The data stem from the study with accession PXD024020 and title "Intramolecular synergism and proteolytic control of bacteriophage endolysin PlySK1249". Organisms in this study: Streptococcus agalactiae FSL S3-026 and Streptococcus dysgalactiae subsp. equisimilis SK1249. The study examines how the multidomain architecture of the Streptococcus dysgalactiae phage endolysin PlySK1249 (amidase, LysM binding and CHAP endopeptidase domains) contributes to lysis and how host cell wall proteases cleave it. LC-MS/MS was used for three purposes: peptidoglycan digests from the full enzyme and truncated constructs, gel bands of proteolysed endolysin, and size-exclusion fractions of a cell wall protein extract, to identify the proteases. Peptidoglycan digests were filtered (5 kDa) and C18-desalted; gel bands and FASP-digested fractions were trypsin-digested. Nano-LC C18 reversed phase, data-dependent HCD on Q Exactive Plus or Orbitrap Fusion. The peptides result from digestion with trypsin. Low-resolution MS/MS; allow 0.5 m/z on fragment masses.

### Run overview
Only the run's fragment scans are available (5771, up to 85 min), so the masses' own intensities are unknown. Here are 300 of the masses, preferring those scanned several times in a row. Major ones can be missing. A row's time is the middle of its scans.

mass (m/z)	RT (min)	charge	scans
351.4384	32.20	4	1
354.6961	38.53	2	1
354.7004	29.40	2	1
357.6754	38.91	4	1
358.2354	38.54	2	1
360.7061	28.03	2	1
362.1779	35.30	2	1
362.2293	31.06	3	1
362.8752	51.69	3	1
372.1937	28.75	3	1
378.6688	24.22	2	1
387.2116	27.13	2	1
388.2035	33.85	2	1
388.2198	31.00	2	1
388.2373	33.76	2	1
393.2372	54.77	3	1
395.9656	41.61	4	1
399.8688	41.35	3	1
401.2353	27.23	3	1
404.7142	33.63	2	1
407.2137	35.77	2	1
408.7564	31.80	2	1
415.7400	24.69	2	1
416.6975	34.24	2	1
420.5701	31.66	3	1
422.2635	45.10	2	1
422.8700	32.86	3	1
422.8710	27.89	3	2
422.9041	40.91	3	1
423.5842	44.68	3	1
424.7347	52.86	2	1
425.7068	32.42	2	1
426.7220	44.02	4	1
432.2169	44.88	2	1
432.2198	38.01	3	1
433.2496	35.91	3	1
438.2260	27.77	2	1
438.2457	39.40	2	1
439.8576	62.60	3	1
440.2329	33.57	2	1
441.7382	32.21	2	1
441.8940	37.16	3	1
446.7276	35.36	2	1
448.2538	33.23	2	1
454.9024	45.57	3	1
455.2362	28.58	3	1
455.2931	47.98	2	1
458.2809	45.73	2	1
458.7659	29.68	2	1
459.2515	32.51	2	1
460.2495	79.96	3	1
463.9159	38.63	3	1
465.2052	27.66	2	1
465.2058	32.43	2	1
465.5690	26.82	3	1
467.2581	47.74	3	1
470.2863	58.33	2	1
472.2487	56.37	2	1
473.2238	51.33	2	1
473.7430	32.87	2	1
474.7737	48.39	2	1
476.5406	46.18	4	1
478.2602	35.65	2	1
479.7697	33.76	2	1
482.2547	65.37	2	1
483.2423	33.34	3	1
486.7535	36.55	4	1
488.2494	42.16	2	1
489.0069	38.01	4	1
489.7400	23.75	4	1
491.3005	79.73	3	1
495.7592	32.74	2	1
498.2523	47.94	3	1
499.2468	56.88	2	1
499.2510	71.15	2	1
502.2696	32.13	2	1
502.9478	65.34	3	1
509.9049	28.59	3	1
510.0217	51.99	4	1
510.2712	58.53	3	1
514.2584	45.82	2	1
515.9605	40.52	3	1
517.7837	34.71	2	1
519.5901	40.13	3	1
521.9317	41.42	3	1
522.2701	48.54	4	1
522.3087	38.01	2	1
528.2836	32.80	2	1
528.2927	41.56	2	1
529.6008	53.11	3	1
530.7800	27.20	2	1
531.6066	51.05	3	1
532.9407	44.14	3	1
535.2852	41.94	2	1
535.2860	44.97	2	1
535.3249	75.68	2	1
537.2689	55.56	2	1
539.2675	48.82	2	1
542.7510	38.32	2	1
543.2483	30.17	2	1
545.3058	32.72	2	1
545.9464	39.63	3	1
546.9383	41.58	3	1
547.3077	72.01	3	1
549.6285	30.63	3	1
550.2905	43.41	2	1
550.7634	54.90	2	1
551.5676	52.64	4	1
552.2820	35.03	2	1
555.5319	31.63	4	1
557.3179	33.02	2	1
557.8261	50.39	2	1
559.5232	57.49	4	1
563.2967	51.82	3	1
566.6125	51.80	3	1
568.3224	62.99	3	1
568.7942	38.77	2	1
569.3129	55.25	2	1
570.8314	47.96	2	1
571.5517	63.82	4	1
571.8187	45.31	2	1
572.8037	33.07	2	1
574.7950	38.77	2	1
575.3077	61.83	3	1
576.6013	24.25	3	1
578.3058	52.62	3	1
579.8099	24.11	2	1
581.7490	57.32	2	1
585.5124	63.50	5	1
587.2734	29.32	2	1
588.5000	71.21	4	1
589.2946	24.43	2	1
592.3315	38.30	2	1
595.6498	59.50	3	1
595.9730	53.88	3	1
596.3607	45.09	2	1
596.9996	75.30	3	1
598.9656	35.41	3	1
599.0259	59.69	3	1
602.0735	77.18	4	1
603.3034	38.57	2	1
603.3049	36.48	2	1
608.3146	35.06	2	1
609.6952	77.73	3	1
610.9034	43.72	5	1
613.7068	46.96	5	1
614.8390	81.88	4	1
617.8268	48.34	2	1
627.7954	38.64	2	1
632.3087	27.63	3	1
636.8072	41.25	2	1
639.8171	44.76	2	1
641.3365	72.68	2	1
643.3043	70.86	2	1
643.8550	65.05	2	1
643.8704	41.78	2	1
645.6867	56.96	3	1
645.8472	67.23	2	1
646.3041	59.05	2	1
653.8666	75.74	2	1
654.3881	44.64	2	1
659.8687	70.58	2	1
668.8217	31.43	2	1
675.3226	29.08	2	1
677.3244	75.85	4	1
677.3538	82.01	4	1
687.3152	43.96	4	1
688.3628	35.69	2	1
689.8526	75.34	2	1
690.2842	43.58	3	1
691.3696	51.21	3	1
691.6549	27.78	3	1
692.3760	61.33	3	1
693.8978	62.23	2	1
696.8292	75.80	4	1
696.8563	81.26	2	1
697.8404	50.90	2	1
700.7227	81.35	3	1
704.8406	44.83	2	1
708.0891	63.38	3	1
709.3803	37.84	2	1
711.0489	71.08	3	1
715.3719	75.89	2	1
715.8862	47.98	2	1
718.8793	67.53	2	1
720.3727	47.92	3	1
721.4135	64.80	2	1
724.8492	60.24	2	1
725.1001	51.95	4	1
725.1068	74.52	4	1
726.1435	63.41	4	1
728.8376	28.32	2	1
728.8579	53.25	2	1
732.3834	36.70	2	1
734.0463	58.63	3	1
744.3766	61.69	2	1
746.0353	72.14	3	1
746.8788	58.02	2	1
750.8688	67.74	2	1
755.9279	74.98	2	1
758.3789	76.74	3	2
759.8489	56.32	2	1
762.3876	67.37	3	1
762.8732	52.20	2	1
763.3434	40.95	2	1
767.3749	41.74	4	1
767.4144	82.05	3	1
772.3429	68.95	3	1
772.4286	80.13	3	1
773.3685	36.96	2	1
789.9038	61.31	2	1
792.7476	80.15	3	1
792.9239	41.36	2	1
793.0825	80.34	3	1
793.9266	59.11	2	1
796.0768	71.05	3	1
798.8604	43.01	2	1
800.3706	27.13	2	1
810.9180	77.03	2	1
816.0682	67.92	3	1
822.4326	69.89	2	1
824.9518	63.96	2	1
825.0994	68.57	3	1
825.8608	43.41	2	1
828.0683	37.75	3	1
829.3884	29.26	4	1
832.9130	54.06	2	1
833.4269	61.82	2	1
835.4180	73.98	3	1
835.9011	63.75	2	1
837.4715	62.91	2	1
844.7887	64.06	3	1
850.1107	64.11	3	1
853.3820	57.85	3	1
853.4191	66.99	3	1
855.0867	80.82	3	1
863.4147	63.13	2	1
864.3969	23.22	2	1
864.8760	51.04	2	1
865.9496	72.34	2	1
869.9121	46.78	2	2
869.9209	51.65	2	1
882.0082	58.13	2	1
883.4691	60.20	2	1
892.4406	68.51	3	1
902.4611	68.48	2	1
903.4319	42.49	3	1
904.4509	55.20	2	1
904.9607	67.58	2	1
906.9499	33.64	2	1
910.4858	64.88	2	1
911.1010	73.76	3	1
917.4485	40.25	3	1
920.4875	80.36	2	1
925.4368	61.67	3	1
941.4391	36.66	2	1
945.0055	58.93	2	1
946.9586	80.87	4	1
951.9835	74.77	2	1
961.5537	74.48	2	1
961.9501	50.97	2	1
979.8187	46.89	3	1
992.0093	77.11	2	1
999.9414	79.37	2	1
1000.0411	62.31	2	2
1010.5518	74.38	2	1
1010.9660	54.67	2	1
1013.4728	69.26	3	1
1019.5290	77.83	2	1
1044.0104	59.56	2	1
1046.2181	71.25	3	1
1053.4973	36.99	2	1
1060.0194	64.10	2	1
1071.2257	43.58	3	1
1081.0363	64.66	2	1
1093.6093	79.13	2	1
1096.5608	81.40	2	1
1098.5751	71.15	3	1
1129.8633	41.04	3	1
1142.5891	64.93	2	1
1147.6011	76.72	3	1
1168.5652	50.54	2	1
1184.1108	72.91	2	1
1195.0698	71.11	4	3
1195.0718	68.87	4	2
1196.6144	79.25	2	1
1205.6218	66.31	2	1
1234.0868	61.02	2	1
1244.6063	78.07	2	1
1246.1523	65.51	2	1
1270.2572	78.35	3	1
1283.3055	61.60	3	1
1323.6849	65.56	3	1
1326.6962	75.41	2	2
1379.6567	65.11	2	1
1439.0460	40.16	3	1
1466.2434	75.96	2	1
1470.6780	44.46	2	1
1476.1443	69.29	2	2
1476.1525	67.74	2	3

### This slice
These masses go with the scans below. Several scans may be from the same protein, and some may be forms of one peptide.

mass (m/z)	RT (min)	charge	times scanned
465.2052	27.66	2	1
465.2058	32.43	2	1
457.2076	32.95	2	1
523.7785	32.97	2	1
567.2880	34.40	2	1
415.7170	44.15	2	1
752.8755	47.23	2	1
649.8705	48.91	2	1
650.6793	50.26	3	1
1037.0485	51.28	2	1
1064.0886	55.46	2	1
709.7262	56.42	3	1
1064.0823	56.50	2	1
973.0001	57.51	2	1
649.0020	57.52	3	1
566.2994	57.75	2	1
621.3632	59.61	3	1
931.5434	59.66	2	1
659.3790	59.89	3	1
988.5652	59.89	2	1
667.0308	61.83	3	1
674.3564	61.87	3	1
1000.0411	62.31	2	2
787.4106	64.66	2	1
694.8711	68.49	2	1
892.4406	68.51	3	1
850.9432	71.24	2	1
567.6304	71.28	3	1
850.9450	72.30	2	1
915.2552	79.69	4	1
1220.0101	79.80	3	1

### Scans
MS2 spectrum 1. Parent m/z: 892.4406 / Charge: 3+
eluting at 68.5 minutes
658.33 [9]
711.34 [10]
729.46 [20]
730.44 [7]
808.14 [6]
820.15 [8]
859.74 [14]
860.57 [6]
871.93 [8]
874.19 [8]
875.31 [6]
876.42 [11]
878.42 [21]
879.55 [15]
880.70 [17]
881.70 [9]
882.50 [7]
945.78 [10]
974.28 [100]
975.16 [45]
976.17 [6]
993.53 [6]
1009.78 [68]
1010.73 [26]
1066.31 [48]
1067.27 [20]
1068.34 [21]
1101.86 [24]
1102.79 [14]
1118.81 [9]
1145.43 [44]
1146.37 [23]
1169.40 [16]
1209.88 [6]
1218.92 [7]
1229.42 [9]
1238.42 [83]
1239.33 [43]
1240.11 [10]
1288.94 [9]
Leading candidate: VTGESALAGIYYSLEKN[+0.9840]GASVSSENK
Confidence: fair
Next best: VTGESALAGIYYSLEKNGASVSSEN[+0.9840]K (speculative)
Matched peaks for the leading candidate:
658.33 → b7
711.34 → b8-H2O or y20 3+
729.46 → b8
730.44 → b8 isotope
859.74 → y25 3+
878.42 → y9
879.55 → y9 isotope
945.78 → y17 2+
974.28 → y18 2+
993.53 → y10
1009.78 → y19 2+
1066.31 → y20 2+
1101.86 → y21 2+
1145.43 → y22 2+
1209.88 → y23 2+
1238.42 → y24 2+
1288.94 → y25 2+

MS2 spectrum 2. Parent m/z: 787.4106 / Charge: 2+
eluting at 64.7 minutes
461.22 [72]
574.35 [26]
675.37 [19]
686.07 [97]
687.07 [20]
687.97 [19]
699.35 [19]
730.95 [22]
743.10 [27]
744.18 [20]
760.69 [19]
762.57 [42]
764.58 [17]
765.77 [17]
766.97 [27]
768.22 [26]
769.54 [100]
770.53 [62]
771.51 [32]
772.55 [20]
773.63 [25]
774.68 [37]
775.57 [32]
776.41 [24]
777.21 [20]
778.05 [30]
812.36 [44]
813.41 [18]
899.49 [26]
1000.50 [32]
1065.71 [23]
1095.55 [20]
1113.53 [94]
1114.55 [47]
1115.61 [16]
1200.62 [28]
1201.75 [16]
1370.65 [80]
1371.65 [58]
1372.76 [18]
Leading candidate: QLAQEELSTLSGINA
Confidence: firm
Matched peaks:
461.22 → y5
574.35 → y6
675.37 → y7
699.35 → b6
762.57 → y8
778.05 → prec-H2O 2+
812.36 → b7
813.41 → b7 isotope
899.49 → b8
1000.50 → b9
1095.55 → b10-H2O
1113.53 → b10
1114.55 → b10 isotope
1200.62 → b11
1201.75 → b11 isotope
1370.65 → b13
1371.65 → b13 isotope

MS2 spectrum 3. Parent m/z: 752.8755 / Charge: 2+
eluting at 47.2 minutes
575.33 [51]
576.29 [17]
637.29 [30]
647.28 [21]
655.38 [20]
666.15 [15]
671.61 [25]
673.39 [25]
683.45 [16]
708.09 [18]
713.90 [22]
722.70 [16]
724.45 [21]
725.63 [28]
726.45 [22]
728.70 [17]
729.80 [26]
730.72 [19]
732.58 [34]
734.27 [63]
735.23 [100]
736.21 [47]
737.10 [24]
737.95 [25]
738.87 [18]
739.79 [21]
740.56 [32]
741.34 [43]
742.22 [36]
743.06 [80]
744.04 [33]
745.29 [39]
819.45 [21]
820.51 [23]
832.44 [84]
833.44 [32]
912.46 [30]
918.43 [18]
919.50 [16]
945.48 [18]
Leading candidate: EELSTLSGINAENK
Confidence: fair
Matched peaks:
575.33 → y5
576.29 → y5 isotope
655.38 → b6-H2O
673.39 → b6
745.29 → y7
832.44 → y8
833.44 → y8 isotope
945.48 → y9

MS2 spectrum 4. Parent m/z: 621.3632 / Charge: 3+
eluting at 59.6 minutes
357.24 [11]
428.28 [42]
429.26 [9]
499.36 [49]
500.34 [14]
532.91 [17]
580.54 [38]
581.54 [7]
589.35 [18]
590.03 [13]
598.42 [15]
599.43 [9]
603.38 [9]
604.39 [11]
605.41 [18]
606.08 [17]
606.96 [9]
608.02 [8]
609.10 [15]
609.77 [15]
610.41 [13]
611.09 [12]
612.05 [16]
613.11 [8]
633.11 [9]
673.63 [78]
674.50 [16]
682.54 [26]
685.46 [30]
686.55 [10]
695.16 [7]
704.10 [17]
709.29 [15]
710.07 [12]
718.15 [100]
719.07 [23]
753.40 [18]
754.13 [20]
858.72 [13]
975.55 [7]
Leading candidate: AAVTLGIEHATISVAAPIK
Confidence: good
Matched peaks:
357.24 → y3
428.28 → y4
429.26 → y4 isotope
499.36 → y5
500.34 → y5 isotope
532.91 → b11 2+
580.54 → b12-H2O 2+ or y6-H2O
589.35 → b12 2+
598.42 → y6
633.11 → b13 2+
673.63 → b14-H2O 2+
682.54 → b14 2+
685.46 → y7
686.55 → y7 isotope
695.16 → y14-H2O 2+
704.10 → y14 2+
718.15 → b15 2+
753.40 → b16 2+
858.72 → b18 2+

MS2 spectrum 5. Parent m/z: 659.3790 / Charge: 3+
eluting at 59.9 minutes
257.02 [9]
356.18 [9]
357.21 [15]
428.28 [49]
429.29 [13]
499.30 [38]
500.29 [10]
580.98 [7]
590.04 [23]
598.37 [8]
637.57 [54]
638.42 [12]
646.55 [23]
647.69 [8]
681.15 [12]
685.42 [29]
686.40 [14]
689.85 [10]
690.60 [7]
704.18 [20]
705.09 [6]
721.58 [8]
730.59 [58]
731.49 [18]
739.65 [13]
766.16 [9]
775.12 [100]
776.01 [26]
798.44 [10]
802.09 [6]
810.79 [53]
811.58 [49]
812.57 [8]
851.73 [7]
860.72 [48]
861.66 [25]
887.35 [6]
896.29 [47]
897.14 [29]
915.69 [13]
Against scan 4, this peptide measures about 114.05 Da heavier. The peaks in common include that scan's y3, y4, y5, y6, y7 and y14 2+. Shifted by that mass, divided by the ion's charge: scan 4's b11 2+ to 590.04 (b12 2+ here), b12 2+ to 646.55 (b13 2+ here), b13 2+ to 689.85 (b14 2+ here), b14 2+ to 739.65 (b15 2+ here), b15 2+ to 775.12 (b16 2+ here).
Leading candidate: NAAVTLGIEHATISVAAPIK
Confidence: firm
Matched peaks:
257.02 → b3
356.18 → b4
357.21 → y3
428.28 → y4
429.29 → y4 isotope
499.30 → y5
500.29 → y5 isotope
580.98 → b12-H2O 2+
590.04 → b12 2+
598.37 → y6
637.57 → b13-H2O 2+
646.55 → b13 2+
685.42 → y7
686.40 → y7 isotope
689.85 → b14 2+
704.18 → y14 2+
730.59 → b15-H2O 2+
739.65 → b15 2+
766.16 → b16-H2O 2+
775.12 → b16 2+
798.44 → y8
810.79 → b17 2+ or y16 2+
860.72 → y17 2+
896.29 → y18 2+
915.69 → b19 2+

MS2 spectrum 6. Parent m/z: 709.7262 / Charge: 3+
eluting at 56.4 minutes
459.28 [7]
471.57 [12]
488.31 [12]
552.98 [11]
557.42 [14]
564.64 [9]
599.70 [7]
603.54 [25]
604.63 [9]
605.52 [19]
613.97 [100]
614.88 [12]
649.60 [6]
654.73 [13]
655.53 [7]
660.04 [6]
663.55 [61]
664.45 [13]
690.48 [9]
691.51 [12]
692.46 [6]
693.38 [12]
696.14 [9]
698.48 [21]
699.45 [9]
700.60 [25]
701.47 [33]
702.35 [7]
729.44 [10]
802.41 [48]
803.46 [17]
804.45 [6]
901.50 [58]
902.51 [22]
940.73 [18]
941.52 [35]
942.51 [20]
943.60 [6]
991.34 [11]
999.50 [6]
Leading candidate: KLGSNDTLAVNIVTPENITK
Confidence: firm
Matched peaks:
557.42 → b11 2+
613.97 → b12 2+
663.55 → b13 2+
701.47 → y6
702.35 → y6 isotope
802.41 → y7
803.46 → y7 isotope
901.50 → y8
902.51 → y8 isotope
940.73 → b18 2+
991.34 → b19 2+ or y19-H2O 2+
999.50 → b10

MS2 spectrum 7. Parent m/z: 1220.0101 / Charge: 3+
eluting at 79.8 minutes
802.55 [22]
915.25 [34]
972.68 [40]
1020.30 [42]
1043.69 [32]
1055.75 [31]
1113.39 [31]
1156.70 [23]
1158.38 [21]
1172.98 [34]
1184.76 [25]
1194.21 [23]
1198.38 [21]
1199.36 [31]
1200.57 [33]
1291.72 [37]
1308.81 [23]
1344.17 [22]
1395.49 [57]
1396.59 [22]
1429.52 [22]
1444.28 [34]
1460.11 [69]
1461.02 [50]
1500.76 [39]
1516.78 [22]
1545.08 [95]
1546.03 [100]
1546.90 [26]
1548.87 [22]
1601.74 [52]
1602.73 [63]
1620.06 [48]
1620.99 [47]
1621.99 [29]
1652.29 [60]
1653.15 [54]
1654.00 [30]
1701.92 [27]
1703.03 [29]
Leading candidate: NAAVTLGIEHATISVAAPIKVTGESALAGIYYSLEK
Confidence: good
Matched peaks:
802.55 → y6
972.68 → y8
1020.30 → y19 2+
1043.69 → y9
1055.75 → y20 2+
1156.70 → y10
1158.38 → y34 3+
1172.98 → b24 2+
1344.17 → b28 2+
1395.49 → y27 2+
1460.11 → y28 2+
1500.76 → y14
1516.78 → y29 2+
1545.08 → y30 2+
1548.87 → b16
1601.74 → y15
1620.06 → b17
1620.99 → b17 isotope
1652.29 → y32 2+
1701.92 → y33 2+

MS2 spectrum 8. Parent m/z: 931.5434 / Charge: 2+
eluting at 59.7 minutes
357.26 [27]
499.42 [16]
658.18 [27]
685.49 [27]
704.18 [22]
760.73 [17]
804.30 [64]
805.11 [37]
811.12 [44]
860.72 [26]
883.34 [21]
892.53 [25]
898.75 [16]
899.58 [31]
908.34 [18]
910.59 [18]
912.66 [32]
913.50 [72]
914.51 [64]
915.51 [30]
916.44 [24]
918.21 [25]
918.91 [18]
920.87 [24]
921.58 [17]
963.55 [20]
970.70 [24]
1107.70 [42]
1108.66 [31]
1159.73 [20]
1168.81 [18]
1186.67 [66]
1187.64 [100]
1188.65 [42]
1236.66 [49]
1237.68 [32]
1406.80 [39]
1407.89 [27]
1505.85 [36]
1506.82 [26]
Same neutral mass as scan 4, in a different charge state and at about the same time. The peaks in common include that scan's y3, y5, y7 and y14 2+.
Leading candidate: AAVTLGIEHATISVAAPIK
Confidence: firm
Matched peaks:
357.26 → y3
499.42 → y5
685.49 → y7
704.18 → y14 2+
760.73 → y15 2+
811.12 → y16 2+
860.72 → y17 2+
892.53 → b9
899.58 → y9
963.55 → b10
970.70 → y10
1107.70 → y11
1108.66 → y11 isotope
1159.73 → b12-H2O
1236.66 → y12
1237.68 → y12 isotope
1406.80 → y14
1407.89 → y14 isotope
1505.85 → b16
1506.82 → b16 isotope

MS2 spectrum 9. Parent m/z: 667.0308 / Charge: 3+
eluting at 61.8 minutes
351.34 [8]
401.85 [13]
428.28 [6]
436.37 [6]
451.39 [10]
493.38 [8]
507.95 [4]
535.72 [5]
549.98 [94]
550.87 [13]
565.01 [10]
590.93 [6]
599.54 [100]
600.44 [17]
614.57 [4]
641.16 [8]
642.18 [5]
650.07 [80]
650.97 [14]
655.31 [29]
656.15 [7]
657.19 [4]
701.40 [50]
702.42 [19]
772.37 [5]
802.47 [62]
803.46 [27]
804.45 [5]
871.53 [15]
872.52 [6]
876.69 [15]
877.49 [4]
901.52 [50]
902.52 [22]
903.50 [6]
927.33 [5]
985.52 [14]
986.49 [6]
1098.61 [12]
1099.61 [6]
Relative to scan 6, the neutral mass is about 128.09 Da lighter. The peaks in common include scan 6's y7 and y8. Moved by the same mass, divided by the ion's charge: that scan's b11 2+ to 493.38 (b10 2+ here), b12 2+ to 549.98 (b11 2+ here), b13 2+ to 599.54 (b12 2+ here), b18 2+ to 876.69 (b17 2+ here).
Leading candidate: LGSNDTLAVNIVTPENITK
Confidence: good
Matched peaks:
351.34 → y6 2+ or b7 2+
401.85 → y7 2+
436.37 → b9 2+
451.39 → y8 2+
493.38 → b10 2+
507.95 → y9 2+
549.98 → b11 2+
565.01 → y10 2+
599.54 → b12 2+
614.57 → y11 2+
650.07 → y12 2+ or b13 2+
701.40 → y6 or b7
772.37 → b8
802.47 → y7
803.46 → y7 isotope
871.53 → b9 or y16 2+
876.69 → b17 2+
901.52 → y8
902.52 → y8 isotope
985.52 → b10
986.49 → b10 isotope
1098.61 → b11
1099.61 → b11 isotope

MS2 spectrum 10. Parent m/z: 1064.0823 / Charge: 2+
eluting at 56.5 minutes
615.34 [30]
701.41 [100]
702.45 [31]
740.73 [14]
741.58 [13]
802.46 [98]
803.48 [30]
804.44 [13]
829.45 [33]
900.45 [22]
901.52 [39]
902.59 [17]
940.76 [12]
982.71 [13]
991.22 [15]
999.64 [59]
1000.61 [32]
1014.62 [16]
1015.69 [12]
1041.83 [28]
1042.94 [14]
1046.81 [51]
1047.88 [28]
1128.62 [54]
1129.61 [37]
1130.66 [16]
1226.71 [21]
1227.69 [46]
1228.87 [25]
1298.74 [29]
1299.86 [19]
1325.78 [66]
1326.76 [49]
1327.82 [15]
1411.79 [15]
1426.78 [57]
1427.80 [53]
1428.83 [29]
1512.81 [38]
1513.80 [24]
The same neutral mass as scan 6, in a different charge state and at about the same time. The peaks in common include scan 6's b10, b18 2+, y6, y7 and y8.
Leading candidate: KLGSNDTLAVNIVTPENITK
Confidence: firm
Matched peaks:
615.34 → b6
701.41 → y6
702.45 → y6 isotope
802.46 → y7
803.48 → y7 isotope
829.45 → b8
900.45 → b9
901.52 → y8
902.59 → y8 isotope
940.76 → b18 2+
991.22 → b19 2+ or y19-H2O 2+
999.64 → b10
1000.61 → b10 isotope
1014.62 → y9
1015.69 → y9 isotope
1128.62 → y10
1129.61 → y10 isotope
1226.71 → b12
1227.69 → y11
1228.87 → y11 isotope
1298.74 → y12
1299.86 → y12 isotope
1325.78 → b13
1326.76 → b13 isotope
1411.79 → y13
1426.78 → b14
1427.80 → b14 isotope
1512.81 → y14
1513.80 → y14 isotope

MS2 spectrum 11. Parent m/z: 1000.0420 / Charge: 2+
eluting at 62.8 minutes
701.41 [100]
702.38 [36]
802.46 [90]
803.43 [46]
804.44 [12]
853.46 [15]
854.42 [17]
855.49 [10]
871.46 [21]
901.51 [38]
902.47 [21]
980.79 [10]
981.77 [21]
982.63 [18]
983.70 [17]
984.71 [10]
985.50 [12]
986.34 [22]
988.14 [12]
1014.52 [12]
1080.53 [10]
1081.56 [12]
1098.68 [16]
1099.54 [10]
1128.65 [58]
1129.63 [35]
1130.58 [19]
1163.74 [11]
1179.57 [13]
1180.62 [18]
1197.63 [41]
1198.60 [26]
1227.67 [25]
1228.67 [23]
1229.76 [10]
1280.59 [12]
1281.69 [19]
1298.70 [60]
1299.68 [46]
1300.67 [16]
Same neutral mass as scan 9, in a different charge state. Recurring here: scan 9's b10, b11, y7 and y8.
Leading candidate: LGSNDTLAVNIVTPENITK
Confidence: good
Matched peaks:
701.41 → y6
702.38 → y6 isotope
802.46 → y7
803.43 → y7 isotope
853.46 → b9-H2O
854.42 → b9-NH3
855.49 → b9-NH3 isotope
871.46 → b9
901.51 → y8
902.47 → y8 isotope
985.50 → b10
1014.52 → y9
1080.53 → b11-H2O
1081.56 → b11-NH3
1098.68 → b11
1099.54 → b11 isotope
1128.65 → y10
1129.63 → y10 isotope
1179.57 → b12-H2O
1180.62 → b12-NH3
1197.63 → b12
1198.60 → b12 isotope
1227.67 → y11
1228.67 → y11 isotope
1281.69 → b13-NH3 or y12-NH3
1298.70 → y12
1299.68 → y12 isotope

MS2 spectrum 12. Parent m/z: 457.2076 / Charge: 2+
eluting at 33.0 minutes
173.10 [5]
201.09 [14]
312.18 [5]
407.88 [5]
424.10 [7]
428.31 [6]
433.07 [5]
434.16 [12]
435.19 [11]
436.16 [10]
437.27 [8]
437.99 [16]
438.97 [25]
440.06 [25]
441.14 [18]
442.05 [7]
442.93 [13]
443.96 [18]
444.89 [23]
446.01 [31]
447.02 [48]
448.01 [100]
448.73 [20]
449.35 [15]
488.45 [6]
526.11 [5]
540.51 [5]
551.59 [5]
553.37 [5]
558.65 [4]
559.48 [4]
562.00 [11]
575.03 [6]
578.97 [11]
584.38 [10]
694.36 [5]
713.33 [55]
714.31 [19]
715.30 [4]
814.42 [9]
Leading candidate: VTEDMYR
Confidence: firm
Matched peaks:
173.10 → a2
201.09 → b2
312.18 → b3-H2O
407.88 → y6 2+
448.01 → prec-H2O 2+
584.38 → y4
713.33 → y5
714.31 → y5 isotope
814.42 → y6

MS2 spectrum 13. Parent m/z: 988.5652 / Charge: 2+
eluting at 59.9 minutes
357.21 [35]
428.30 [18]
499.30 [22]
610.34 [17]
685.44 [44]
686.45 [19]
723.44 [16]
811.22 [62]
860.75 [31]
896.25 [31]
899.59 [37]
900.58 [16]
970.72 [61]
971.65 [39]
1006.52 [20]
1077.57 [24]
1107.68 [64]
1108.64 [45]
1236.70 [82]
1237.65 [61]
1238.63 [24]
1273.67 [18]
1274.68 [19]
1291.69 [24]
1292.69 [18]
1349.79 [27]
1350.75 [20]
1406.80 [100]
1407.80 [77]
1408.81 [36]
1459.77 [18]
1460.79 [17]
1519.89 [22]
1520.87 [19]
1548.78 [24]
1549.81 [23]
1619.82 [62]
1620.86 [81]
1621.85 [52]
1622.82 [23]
The same neutral mass as scan 5, at another charge and at about the same time. Recurring here: that scan's y3, y4, y5, y7, y17 2+ and y18 2+.
Leading candidate: NAAVTLGIEHATISVAAPIK
Confidence: firm
Matched peaks:
357.21 → y3
428.30 → y4
499.30 → y5
610.34 → b7-NH3
685.44 → y7
686.45 → y7 isotope
723.44 → b8-NH3
811.22 → y16 2+
860.75 → y17 2+
896.25 → y18 2+
899.59 → y9
900.58 → y9 isotope
970.72 → y10
971.65 → y10 isotope
1006.52 → b10
1077.57 → b11
1107.68 → y11
1108.64 → y11 isotope
1236.70 → y12
1237.65 → y12 isotope
1273.67 → b13-H2O
1274.68 → b13-NH3
1291.69 → b13
1292.69 → b13 isotope
1349.79 → y13
1350.75 → y13 isotope
1406.80 → y14
1407.80 → y14 isotope
1459.77 → b15-H2O
1519.89 → y15
1520.87 → y15 isotope
1548.78 → b16
1549.81 → b16 isotope
1619.82 → b17
1620.86 → y16
1621.85 → y16 isotope

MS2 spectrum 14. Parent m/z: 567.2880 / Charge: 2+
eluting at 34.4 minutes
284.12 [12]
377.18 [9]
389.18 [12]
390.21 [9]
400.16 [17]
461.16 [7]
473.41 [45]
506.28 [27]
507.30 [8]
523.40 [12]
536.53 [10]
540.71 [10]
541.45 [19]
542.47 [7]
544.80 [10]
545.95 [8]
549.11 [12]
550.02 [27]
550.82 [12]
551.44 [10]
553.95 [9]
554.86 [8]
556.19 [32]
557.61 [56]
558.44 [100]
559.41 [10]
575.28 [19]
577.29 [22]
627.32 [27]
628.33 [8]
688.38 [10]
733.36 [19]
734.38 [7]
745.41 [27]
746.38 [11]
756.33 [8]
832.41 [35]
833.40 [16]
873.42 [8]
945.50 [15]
Leading candidate: STLSGINAENK
Confidence: good
Matched peaks:
284.12 → b3-H2O
389.18 → b4
390.21 → y3
461.16 → y4
473.41 → y9 2+
558.44 → prec-H2O 2+
575.28 → y5
688.38 → y6
745.41 → y7
746.38 → y7 isotope
832.41 → y8
833.40 → y8 isotope
873.42 → b9
945.50 → y9

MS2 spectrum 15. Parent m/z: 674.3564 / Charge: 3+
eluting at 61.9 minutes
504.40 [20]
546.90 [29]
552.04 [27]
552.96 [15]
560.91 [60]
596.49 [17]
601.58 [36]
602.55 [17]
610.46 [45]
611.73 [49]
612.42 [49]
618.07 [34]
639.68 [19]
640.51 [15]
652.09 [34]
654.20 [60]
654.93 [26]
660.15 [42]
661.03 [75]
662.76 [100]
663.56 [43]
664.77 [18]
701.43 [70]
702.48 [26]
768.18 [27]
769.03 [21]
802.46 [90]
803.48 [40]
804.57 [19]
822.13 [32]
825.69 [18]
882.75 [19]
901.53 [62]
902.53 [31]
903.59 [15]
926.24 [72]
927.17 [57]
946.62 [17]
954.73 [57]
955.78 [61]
Leading candidate: LGSNDTLAVNIVTPENITK with a sodium ion in place of a proton (+21.982 Da) (unlocalised)
Confidence: tentative
Matched peaks:
504.40 → b10 2+
552.04 → b11-H2O 2+
560.91 → b11 2+
610.46 → b12 2+ or b6
661.03 → b13 2+
701.43 → y6
702.48 → y6 isotope
802.46 → y7
803.48 → y7 isotope
825.69 → y15 2+
882.75 → y16 2+
901.53 → y8
902.53 → y8 isotope
926.24 → y17 2+
954.73 → y18 2+

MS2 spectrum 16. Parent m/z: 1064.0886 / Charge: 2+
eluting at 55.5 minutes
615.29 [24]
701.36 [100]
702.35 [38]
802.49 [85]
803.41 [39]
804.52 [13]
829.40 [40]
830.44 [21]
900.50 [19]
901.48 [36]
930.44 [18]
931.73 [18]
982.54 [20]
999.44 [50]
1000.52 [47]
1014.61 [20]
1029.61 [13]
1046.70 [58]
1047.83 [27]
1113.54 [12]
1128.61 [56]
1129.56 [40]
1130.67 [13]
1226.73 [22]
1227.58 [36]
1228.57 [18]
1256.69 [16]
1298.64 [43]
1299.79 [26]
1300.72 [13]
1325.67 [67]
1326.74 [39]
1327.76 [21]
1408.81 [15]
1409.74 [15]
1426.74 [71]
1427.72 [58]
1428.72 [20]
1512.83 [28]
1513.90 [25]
The same neutral mass as scan 6, at another charge. The peaks in common include that scan's b10, y6, y7 and y8.
Leading candidate: KLGSNDTLAVNIVTPENITK
Confidence: good
Matched peaks:
615.29 → b6
701.36 → y6
702.35 → y6 isotope
802.49 → y7
803.41 → y7 isotope
829.40 → b8
830.44 → b8 isotope
900.50 → b9
901.48 → y8
982.54 → b10-NH3
999.44 → b10
1014.61 → y9
1113.54 → b11
1128.61 → y10
1129.56 → y10 isotope
1226.73 → b12
1227.58 → y11
1228.57 → y11 isotope
1298.64 → y12
1299.79 → y12 isotope
1325.67 → b13
1326.74 → b13 isotope
1408.81 → b14-H2O
1426.74 → b14
1427.72 → b14 isotope
1512.83 → y14
1513.90 → y14 isotope

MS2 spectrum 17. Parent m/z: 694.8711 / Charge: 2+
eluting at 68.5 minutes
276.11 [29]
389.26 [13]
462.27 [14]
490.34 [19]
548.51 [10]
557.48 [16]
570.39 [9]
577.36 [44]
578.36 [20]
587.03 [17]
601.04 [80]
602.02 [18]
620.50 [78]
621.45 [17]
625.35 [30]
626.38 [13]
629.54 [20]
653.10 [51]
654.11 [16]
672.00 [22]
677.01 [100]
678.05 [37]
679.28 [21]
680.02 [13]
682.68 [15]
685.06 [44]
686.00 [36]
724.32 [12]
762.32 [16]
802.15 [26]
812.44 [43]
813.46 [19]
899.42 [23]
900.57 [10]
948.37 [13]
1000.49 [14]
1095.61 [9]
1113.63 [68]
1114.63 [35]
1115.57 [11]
Against scan 2, this peptide measures about 185.08 Da lighter. The peaks in common include scan 2's b7, b8, b9 and b10. Moved by the same mass: that scan's y5 to 276.11 (y3 here), y6 to 389.26 (y4 here), y7 to 490.34 (y5 here), y8 to 577.36 (y6 here).
Leading candidate: QLAQEELSTLSGI
Confidence: firm
Matched peaks:
276.11 → y3
389.26 → y4
490.34 → y5
570.39 → b5
577.36 → y6
578.36 → y6 isotope
812.44 → b7
813.46 → b7 isotope
899.42 → b8
900.57 → b8 isotope
1000.49 → b9
1095.61 → b10-H2O
1113.63 → b10
1114.63 → b10 isotope

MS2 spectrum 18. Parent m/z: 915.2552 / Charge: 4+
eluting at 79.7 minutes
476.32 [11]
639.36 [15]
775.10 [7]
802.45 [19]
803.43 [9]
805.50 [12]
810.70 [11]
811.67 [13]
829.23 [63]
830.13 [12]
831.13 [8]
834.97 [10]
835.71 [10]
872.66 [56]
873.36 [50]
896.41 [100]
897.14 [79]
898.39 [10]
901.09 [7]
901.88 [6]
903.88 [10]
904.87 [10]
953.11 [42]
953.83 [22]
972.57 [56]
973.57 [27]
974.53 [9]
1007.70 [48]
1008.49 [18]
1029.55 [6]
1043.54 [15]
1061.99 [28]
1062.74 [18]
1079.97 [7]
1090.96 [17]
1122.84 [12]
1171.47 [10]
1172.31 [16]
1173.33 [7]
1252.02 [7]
The same neutral mass as scan 7, in a different charge state and at about the same time. Recurring here: that scan's y6, y8 and y9.
Leading candidate: NAAVTLGIEHATISVAAPIKVTGESALAGIYYSLEK
Confidence: good
Matched peaks:
476.32 → y4
639.36 → y5
775.10 → b16 2+
802.45 → y6
803.43 → y6 isotope
810.70 → b17 2+
834.97 → b26 3+
872.66 → b27 3+
896.41 → b28 3+
953.11 → b30 3+
972.57 → y8
973.57 → y8 isotope
1007.70 → b31 3+
1043.54 → y9
1079.97 → b22 2+
1090.96 → b33 3+ or y21 2+
1171.47 → b35 3+
1252.02 → b26 2+

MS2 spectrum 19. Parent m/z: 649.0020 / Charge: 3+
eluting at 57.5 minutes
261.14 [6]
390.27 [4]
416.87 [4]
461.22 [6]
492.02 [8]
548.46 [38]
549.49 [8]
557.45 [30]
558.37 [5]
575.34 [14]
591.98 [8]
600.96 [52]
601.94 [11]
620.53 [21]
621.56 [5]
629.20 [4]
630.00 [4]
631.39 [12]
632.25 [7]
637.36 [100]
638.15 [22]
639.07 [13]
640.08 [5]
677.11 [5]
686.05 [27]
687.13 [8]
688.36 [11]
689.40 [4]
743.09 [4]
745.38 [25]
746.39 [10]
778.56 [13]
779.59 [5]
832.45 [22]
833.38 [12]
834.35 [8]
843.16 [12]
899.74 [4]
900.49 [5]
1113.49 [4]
Compared with scan 14, the neutral mass is about 811.42 Da heavier. Shared peaks include that scan's y3, y4, y5, y6, y7 and y8.
Leading candidate: QLAQEELSTLSGINAENK
Confidence: good
Matched peaks:
261.14 → y2
390.27 → y3
416.87 → y8 2+
461.22 → y4
492.02 → b9-H2O 2+
548.46 → b10-H2O 2+
557.45 → b10 2+
575.34 → y5
591.98 → b11-H2O 2+
600.96 → b11 2+
620.53 → b12-H2O 2+
686.05 → b13 2+
688.36 → y6
689.40 → y6 isotope
743.09 → b14 2+
745.38 → y7
746.39 → y7 isotope
778.56 → b15 2+
832.45 → y8
833.38 → y8 isotope
843.16 → b16 2+
1113.49 → b10

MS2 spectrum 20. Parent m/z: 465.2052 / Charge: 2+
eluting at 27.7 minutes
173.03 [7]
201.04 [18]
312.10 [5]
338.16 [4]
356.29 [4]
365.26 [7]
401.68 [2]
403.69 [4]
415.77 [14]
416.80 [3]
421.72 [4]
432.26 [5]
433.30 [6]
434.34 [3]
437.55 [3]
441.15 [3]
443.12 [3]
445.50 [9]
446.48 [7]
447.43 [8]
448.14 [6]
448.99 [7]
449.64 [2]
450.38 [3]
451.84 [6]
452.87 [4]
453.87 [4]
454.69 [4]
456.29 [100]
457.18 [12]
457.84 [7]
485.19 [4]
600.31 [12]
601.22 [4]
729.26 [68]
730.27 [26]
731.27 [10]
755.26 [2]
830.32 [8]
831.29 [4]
Against scan 12, this peptide measures about 16.00 Da heavier. Shared peaks include scan 12's b2. Shifted by that mass, divided by the ion's charge: that scan's y4 to 600.31, y5 to 729.26, y6 to 830.32, y6 2+ to 415.77.
Leading candidate: VTEDM[+15.9949]YR
Confidence: firm
Matched peaks:
173.03 → a2
201.04 → b2
312.10 → b3-H2O
338.16 → y2
365.26 → y5 2+
415.77 → y6 2+
456.29 → prec-H2O 2+
485.19 → y3
600.31 → y4
601.22 → y4 isotope
729.26 → y5
730.27 → y5 isotope
755.26 → b6
830.32 → y6
831.29 → y6 isotope

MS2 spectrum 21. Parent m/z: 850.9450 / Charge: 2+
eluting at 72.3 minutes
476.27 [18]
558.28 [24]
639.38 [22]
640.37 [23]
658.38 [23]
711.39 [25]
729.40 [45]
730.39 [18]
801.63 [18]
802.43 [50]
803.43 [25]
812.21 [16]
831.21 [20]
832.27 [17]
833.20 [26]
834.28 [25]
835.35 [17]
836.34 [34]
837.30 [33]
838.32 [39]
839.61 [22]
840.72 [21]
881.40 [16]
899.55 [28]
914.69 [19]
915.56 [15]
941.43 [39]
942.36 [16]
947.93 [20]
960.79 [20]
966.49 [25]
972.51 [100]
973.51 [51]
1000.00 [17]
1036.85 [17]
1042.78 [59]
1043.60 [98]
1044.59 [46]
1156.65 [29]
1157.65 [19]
Relative to scan 18, the neutral mass is about 1957.12 Da lighter. Shared peaks include scan 18's y4, y5, y6, y8 and y9.
Leading candidate: VTGESALAGIYYSLEK
Confidence: firm
Matched peaks:
476.27 → y4
639.38 → y5
640.37 → b7-H2O
658.38 → b7
711.39 → b8-H2O
729.40 → b8
730.39 → b8 isotope
801.63 → y15 2+
802.43 → y6
803.43 → y6 isotope
899.55 → b10
972.51 → y8
973.51 → y8 isotope
1043.60 → y9
1044.59 → y9 isotope
1156.65 → y10
1157.65 → y10 isotope

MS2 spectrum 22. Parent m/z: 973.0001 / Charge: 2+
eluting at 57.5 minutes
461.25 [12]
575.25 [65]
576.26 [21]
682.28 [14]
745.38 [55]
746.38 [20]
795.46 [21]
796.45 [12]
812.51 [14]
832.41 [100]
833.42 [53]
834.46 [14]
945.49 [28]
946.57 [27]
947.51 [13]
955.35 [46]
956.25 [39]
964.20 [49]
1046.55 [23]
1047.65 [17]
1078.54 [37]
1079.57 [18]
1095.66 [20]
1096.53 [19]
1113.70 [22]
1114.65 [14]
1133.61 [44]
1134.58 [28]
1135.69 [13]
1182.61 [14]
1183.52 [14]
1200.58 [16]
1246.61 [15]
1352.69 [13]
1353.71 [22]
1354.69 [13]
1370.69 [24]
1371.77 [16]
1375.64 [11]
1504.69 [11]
Same neutral mass as scan 19, in a different charge state and at about the same time. Shared peaks include that scan's b10, y4, y5, y7 and y8.
Leading candidate: QLAQEELSTLSGINAENK
Confidence: firm
Matched peaks:
461.25 → y4
575.25 → y5
576.26 → y5 isotope
682.28 → b6-NH3
745.38 → y7
746.38 → y7 isotope
795.46 → b7-NH3
796.45 → b7-NH3 isotope
812.51 → b7
832.41 → y8
833.42 → y8 isotope
945.49 → y9
964.20 → prec-H2O 2+
1046.55 → y10
1047.65 → y10 isotope
1095.66 → b10-H2O
1113.70 → b10
1114.65 → b10 isotope
1133.61 → y11
1134.58 → y11 isotope
1182.61 → b11-H2O
1200.58 → b11
1246.61 → y12
1352.69 → b13-H2O
1353.71 → b13-NH3
1354.69 → b13-NH3 isotope
1370.69 → b13
1371.77 → b13 isotope
1375.64 → y13
1504.69 → y14

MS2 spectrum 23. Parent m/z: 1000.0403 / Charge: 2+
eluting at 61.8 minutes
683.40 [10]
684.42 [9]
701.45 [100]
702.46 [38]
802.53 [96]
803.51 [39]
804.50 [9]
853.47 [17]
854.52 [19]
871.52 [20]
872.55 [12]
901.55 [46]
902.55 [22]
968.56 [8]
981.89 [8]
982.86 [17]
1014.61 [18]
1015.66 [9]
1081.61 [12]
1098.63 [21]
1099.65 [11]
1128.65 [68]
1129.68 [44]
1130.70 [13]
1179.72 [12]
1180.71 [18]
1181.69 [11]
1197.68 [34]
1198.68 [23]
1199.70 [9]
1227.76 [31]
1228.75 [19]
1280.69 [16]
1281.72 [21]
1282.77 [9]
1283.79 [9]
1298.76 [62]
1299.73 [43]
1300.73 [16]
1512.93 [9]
Same precursor as scan 11. Recurring here: that scan's b11, b12, y7, y8, y9, y10, y11 and y12.
Leading candidate: LGSNDTLAVNIVTPENITK
Confidence: good
Matched peaks:
683.40 → b7-H2O or y6-H2O
701.45 → y6 or b7
802.53 → y7
803.51 → y7 isotope
853.47 → b9-H2O
854.52 → b9-NH3
871.52 → b9
872.55 → b9 isotope
901.55 → y8
902.55 → y8 isotope
968.56 → b10-NH3
1014.61 → y9
1015.66 → y9 isotope
1081.61 → b11-NH3
1098.63 → b11
1099.65 → b11 isotope
1128.65 → y10
1129.68 → y10 isotope
1179.72 → b12-H2O
1180.71 → b12-NH3
1181.69 → b12-NH3 isotope
1197.68 → b12
1198.68 → b12 isotope
1227.76 → y11
1228.75 → y11 isotope
1280.69 → b13-H2O
1281.72 → b13-NH3 or y12-NH3
1298.76 → y12
1299.73 → y12 isotope
1512.93 → y14

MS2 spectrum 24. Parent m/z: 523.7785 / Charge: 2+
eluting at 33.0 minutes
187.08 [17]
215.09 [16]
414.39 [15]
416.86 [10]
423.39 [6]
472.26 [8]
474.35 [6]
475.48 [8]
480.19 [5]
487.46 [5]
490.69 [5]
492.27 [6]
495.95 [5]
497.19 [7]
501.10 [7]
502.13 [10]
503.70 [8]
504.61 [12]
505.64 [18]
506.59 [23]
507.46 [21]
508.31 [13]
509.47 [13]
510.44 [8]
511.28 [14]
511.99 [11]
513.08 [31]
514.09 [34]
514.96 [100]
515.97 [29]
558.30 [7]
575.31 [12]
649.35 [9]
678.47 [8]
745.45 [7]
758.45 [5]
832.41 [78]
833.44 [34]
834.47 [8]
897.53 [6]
Relative to scan 14, this peptide measures about 87.02 Da lighter. The peaks in common include scan 14's y5, y7 and y8.
Leading candidate: TLSGINAENK
Confidence: tentative
Matched peaks:
187.08 → a2
215.09 → b2
416.86 → y8 2+
472.26 → b5
514.96 → prec-H2O 2+
575.31 → y5
745.45 → y7
758.45 → a8
832.41 → y8
833.44 → y8 isotope

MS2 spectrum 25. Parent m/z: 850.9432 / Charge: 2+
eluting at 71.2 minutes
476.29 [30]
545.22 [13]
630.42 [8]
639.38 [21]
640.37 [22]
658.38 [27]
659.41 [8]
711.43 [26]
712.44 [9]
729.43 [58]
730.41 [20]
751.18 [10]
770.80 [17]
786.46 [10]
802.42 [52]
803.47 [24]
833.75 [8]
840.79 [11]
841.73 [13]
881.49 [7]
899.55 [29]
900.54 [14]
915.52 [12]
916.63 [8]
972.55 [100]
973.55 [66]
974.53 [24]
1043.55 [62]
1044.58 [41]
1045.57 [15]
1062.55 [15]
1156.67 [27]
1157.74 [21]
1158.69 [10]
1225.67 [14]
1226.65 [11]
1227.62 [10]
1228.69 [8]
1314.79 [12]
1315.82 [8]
Same precursor as scan 21. Shared peaks include that scan's b8, b10, y4, y5, y6, y8, y9 and y10.
Leading candidate: VTGESALAGIYYSLEK
Confidence: firm
Matched peaks:
476.29 → y4
545.22 → b6
630.42 → a7
639.38 → y5
640.37 → b7-H2O
658.38 → b7
659.41 → b7 isotope
711.43 → b8-H2O
712.44 → b8-H2O isotope
729.43 → b8
730.41 → b8 isotope
751.18 → y14 2+
786.46 → b9
802.42 → y6
803.47 → y6 isotope
881.49 → b10-H2O
899.55 → b10
900.54 → b10 isotope
915.52 → y7
916.63 → y7 isotope
972.55 → y8
973.55 → y8 isotope
1043.55 → y9
1044.58 → y9 isotope
1062.55 → b11
1156.67 → y10
1157.74 → y10 isotope
1225.67 → b12
1226.65 → b12 isotope
1314.79 → y12
1315.82 → y12 isotope

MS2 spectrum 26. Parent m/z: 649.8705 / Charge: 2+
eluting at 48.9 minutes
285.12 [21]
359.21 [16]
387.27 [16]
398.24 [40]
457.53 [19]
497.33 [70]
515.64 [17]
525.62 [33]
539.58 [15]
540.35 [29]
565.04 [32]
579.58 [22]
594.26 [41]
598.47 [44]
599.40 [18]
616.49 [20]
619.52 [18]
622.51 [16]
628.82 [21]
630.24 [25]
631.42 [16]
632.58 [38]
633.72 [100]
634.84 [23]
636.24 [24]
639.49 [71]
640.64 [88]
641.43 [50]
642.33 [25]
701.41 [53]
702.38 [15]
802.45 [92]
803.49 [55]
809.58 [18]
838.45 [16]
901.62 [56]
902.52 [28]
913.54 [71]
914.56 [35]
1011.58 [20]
Against scan 23, this peptide measures about 700.34 Da lighter. Recurring here: that scan's y7 and y8. Moved by the same mass: that scan's b11 to 398.24 (b4 here), b12 to 497.33 (b5 here).
Leading candidate: AVNIVTPENITK
Confidence: good
Matched peaks:
285.12 → b3
398.24 → b4
497.33 → b5
565.04 → y10 2+
598.47 → b6
599.40 → b6 isotope
640.64 → prec-H2O 2+
701.41 → y6
702.38 → y6 isotope
802.45 → y7
803.49 → y7 isotope
901.62 → y8
902.52 → y8 isotope

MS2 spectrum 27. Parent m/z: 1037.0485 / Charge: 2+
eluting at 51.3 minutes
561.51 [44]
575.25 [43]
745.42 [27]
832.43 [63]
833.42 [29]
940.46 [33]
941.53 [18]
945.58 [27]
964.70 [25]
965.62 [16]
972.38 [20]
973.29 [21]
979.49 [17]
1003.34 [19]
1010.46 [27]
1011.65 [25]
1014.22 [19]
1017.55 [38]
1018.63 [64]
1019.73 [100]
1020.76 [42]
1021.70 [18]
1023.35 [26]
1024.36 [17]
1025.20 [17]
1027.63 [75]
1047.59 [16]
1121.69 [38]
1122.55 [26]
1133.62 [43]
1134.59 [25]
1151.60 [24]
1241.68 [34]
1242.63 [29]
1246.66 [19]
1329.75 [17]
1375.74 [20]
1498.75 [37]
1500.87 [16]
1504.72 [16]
Compared with scan 22, this peptide measures about 128.10 Da heavier. Recurring here: that scan's y5, y7, y8, y9, y11, y12, y13 and y14. Shifted by that mass: scan 22's b7 to 940.46 (b8 here), b10 to 1241.68 (b11 here), b13 to 1498.75 (b14 here).
Leading candidate: KQLAQEELSTLSGINAENK
Confidence: firm
Matched peaks:
575.25 → y5
745.42 → y7
832.43 → y8
833.42 → y8 isotope
940.46 → b8
941.53 → b8 isotope
945.58 → y9
973.29 → y18 2+
1010.46 → b9-NH3
1027.63 → b9
1133.62 → y11
1134.59 → y11 isotope
1241.68 → b11
1242.63 → b11 isotope
1246.66 → y12
1375.74 → y13
1498.75 → b14
1504.72 → y14

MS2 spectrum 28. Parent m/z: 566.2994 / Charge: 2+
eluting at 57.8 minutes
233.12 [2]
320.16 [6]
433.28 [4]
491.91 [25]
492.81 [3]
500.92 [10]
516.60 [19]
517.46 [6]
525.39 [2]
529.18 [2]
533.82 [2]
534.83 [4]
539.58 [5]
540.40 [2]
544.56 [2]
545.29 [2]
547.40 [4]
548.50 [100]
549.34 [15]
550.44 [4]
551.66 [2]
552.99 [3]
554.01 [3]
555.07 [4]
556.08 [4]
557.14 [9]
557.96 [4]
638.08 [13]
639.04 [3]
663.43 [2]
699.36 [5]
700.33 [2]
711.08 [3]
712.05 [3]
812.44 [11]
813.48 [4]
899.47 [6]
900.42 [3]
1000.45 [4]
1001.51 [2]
Relative to scan 17, the neutral mass is about 257.14 Da lighter. The peaks in common include scan 17's b7, b8 and b9. Shifted by that mass: that scan's y5 to 233.12 (y2 here), y6 to 320.16 (y3 here).
Leading candidate: QLAQEELSTL
Confidence: fair
Matched peaks:
233.12 → y2
320.16 → y3
433.28 → y4
557.14 → prec-H2O 2+
699.36 → b6
700.33 → b6 isotope
812.44 → b7
813.48 → b7 isotope
899.47 → b8
900.42 → b8 isotope
1000.45 → b9
1001.51 → b9 isotope

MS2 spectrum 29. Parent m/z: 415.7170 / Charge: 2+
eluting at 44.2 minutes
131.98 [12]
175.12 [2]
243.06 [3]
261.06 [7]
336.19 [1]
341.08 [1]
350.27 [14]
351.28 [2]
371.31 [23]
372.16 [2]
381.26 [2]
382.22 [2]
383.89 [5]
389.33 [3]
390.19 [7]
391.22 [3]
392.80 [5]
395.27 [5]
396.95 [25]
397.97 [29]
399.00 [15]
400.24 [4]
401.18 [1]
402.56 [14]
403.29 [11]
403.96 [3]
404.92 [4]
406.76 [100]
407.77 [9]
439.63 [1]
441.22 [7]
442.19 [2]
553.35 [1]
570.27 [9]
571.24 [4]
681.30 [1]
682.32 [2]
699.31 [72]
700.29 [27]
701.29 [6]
Relative to scan 22, this peptide measures about 1114.57 Da lighter. Moved by the same mass: scan 22's y12 to 131.98 (y1 here), y13 to 261.06 (y2 here), y14 to 390.19 (y3 here).
Leading candidate: QLAQEEL
Confidence: good
Matched peaks:
131.98 → y1
243.06 → y2-H2O
261.06 → y2
390.19 → y3
406.76 → prec-H2O 2+
441.22 → b4
442.19 → b4 isotope
570.27 → b5
681.30 → b6-H2O
682.32 → b6-NH3
699.31 → b6
700.29 → b6 isotope

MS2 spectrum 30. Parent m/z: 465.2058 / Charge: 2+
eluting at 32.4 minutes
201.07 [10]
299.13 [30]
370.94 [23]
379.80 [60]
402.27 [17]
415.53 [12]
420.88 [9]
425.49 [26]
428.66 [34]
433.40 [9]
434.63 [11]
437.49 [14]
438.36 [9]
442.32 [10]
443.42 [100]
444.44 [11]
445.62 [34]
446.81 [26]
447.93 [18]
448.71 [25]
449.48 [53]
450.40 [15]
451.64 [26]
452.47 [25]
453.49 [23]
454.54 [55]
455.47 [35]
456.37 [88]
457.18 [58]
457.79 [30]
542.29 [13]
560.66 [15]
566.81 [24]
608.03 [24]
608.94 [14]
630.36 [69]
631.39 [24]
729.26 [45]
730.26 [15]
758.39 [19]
Leading candidate: VTEDM[+15.9949]YR
Confidence: good
Matched peaks:
201.07 → b2
456.37 → prec-H2O 2+
729.26 → y5
730.26 → y5 isotope

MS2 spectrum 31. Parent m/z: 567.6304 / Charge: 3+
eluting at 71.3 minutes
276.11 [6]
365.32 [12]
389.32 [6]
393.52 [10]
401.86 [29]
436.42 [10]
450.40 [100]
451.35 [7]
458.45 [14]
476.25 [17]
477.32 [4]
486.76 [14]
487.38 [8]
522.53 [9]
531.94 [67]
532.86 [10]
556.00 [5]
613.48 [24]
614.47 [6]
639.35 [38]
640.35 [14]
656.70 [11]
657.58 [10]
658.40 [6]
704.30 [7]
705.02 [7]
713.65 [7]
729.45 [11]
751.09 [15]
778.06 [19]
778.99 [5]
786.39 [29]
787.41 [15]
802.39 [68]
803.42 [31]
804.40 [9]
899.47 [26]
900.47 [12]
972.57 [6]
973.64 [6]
Same neutral mass as scan 25, at another charge and at about the same time. Shared peaks include scan 25's b8, b9, b10, y4, y5, y6, y8 and y14 2+.
Leading candidate: VTGESALAGIYYSLEK
Confidence: firm
Matched peaks:
276.11 → y2
365.32 → b8 2+
389.32 → y3
401.86 → y6 2+
450.40 → b10 2+
458.45 → y7 2+
476.25 → y4
477.32 → y4 isotope
486.76 → y8 2+
522.53 → y9 2+
531.94 → b11 2+
613.48 → b12 2+
639.35 → y5
656.70 → b13 2+
704.30 → b14-H2O 2+
729.45 → b8
751.09 → y14 2+
778.06 → b15 2+
786.39 → b9
787.41 → b9 isotope
802.39 → y6
803.42 → y6 isotope
899.47 → b10
900.47 → b10 isotope
972.57 → y8

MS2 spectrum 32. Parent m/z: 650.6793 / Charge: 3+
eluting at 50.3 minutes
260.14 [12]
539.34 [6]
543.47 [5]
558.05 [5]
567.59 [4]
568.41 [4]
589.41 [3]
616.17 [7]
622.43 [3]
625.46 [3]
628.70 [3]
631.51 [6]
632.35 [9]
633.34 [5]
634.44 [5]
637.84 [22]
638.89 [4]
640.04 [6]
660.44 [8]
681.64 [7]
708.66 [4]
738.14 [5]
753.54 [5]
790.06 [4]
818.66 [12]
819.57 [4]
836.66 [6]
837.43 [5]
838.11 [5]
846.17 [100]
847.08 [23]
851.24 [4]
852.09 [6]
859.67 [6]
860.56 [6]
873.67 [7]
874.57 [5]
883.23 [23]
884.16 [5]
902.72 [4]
Leading candidate: GKEGYDADKLNVALTDIK
Confidence: firm
Matched peaks:
260.14 → y2
539.34 → b10 2+
558.05 → y10 2+
589.41 → y5
632.35 → b6-H2O
660.44 → y6
681.64 → b13 2+
708.66 → y13 2+
738.14 → b14 2+
790.06 → y14 2+
818.66 → y15 2+
846.17 → b16 2+
873.67 → y8
883.23 → y16 2+
902.72 → b17 2+

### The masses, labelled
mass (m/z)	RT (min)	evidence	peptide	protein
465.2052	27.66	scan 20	VTEDM[+15.9949]YR	DUF1002 domain-containing protein (A0A0E1EMR7)
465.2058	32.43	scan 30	VTEDM[+15.9949]YR	DUF1002 domain-containing protein (A0A0E1EMR7)
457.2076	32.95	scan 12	VTEDMYR	DUF1002 domain-containing protein (A0A0E1EMR7)
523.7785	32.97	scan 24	TLSGINAENK (uncertain)	DUF1002 domain-containing protein (A0A0E1EMR7), if the peptide is right
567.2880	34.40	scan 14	STLSGINAENK	DUF1002 domain-containing protein (A0A0E1EMR7)
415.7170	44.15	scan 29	QLAQEEL	DUF1002 domain-containing protein (A0A0E1EMR7)
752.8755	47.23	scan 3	EELSTLSGINAENK (uncertain)	DUF1002 domain-containing protein (A0A0E1EMR7), if the peptide is right
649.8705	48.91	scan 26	AVNIVTPENITK	DUF1002 domain-containing protein (A0A0E1EMR7)
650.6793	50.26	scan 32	GKEGYDADKLNVALTDIK	DUF1002 domain-containing protein (A0A0E1EMR7)
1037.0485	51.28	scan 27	KQLAQEELSTLSGINAENK	DUF1002 domain-containing protein (A0A0E1EMR7)
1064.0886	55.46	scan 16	KLGSNDTLAVNIVTPENITK	DUF1002 domain-containing protein (A0A0E1EMR7)
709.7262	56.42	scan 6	KLGSNDTLAVNIVTPENITK	DUF1002 domain-containing protein (A0A0E1EMR7)
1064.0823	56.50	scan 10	KLGSNDTLAVNIVTPENITK	DUF1002 domain-containing protein (A0A0E1EMR7)
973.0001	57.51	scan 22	QLAQEELSTLSGINAENK	DUF1002 domain-containing protein (A0A0E1EMR7)
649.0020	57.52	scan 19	QLAQEELSTLSGINAENK	DUF1002 domain-containing protein (A0A0E1EMR7)
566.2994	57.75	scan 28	QLAQEELSTL (uncertain)	DUF1002 domain-containing protein (A0A0E1EMR7), if the peptide is right
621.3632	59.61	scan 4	AAVTLGIEHATISVAAPIK	DUF1002 domain-containing protein (A0A0E1EMR7)
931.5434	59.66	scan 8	AAVTLGIEHATISVAAPIK	DUF1002 domain-containing protein (A0A0E1EMR7)
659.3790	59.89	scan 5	NAAVTLGIEHATISVAAPIK	DUF1002 domain-containing protein (A0A0E1EMR7)
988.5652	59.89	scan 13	NAAVTLGIEHATISVAAPIK	DUF1002 domain-containing protein (A0A0E1EMR7)
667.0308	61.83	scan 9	LGSNDTLAVNIVTPENITK	DUF1002 domain-containing protein (A0A0E1EMR7)
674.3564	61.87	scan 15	LGSNDTLAVNIVTPENITK and a sodium ion in place of a proton (+21.982 Da), position not fixed by the fragments (only a guess)	DUF1002 domain-containing protein (A0A0E1EMR7), if the peptide is right
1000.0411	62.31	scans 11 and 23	LGSNDTLAVNIVTPENITK	DUF1002 domain-containing protein (A0A0E1EMR7)
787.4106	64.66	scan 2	QLAQEELSTLSGINA	DUF1002 domain-containing protein (A0A0E1EMR7)
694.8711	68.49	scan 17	QLAQEELSTLSGI	DUF1002 domain-containing protein (A0A0E1EMR7)
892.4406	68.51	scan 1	VTGESALAGIYYSLEKN[+0.9840]GASVSSENK (uncertain)	DUF1002 domain-containing protein (A0A0E1EMR7), if the peptide is right
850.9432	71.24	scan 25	VTGESALAGIYYSLEK	DUF1002 domain-containing protein (A0A0E1EMR7)
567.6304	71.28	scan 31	VTGESALAGIYYSLEK	DUF1002 domain-containing protein (A0A0E1EMR7)
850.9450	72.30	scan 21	VTGESALAGIYYSLEK	DUF1002 domain-containing protein (A0A0E1EMR7)
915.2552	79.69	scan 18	NAAVTLGIEHATISVAAPIKVTGESALAGIYYSLEK	DUF1002 domain-containing protein (A0A0E1EMR7)
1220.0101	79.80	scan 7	NAAVTLGIEHATISVAAPIKVTGESALAGIYYSLEK	DUF1002 domain-containing protein (A0A0E1EMR7)

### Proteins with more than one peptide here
- Scans 2, 4, 5, 6, 7, 8, 9, 10, 11, 12, 13, 14, 16, 17, 18, 19, 20, 21, 22, 23, 25, 26, 27, 29, 30, 31 and 32: 15 peptides of DUF1002 domain-containing protein (AX245_09200, A0A0E1EMR7). These scans cover residues 99-161 and 171-207 of its 320 residues. Scans 1, 3, 15, 24 and 28 may belong here too.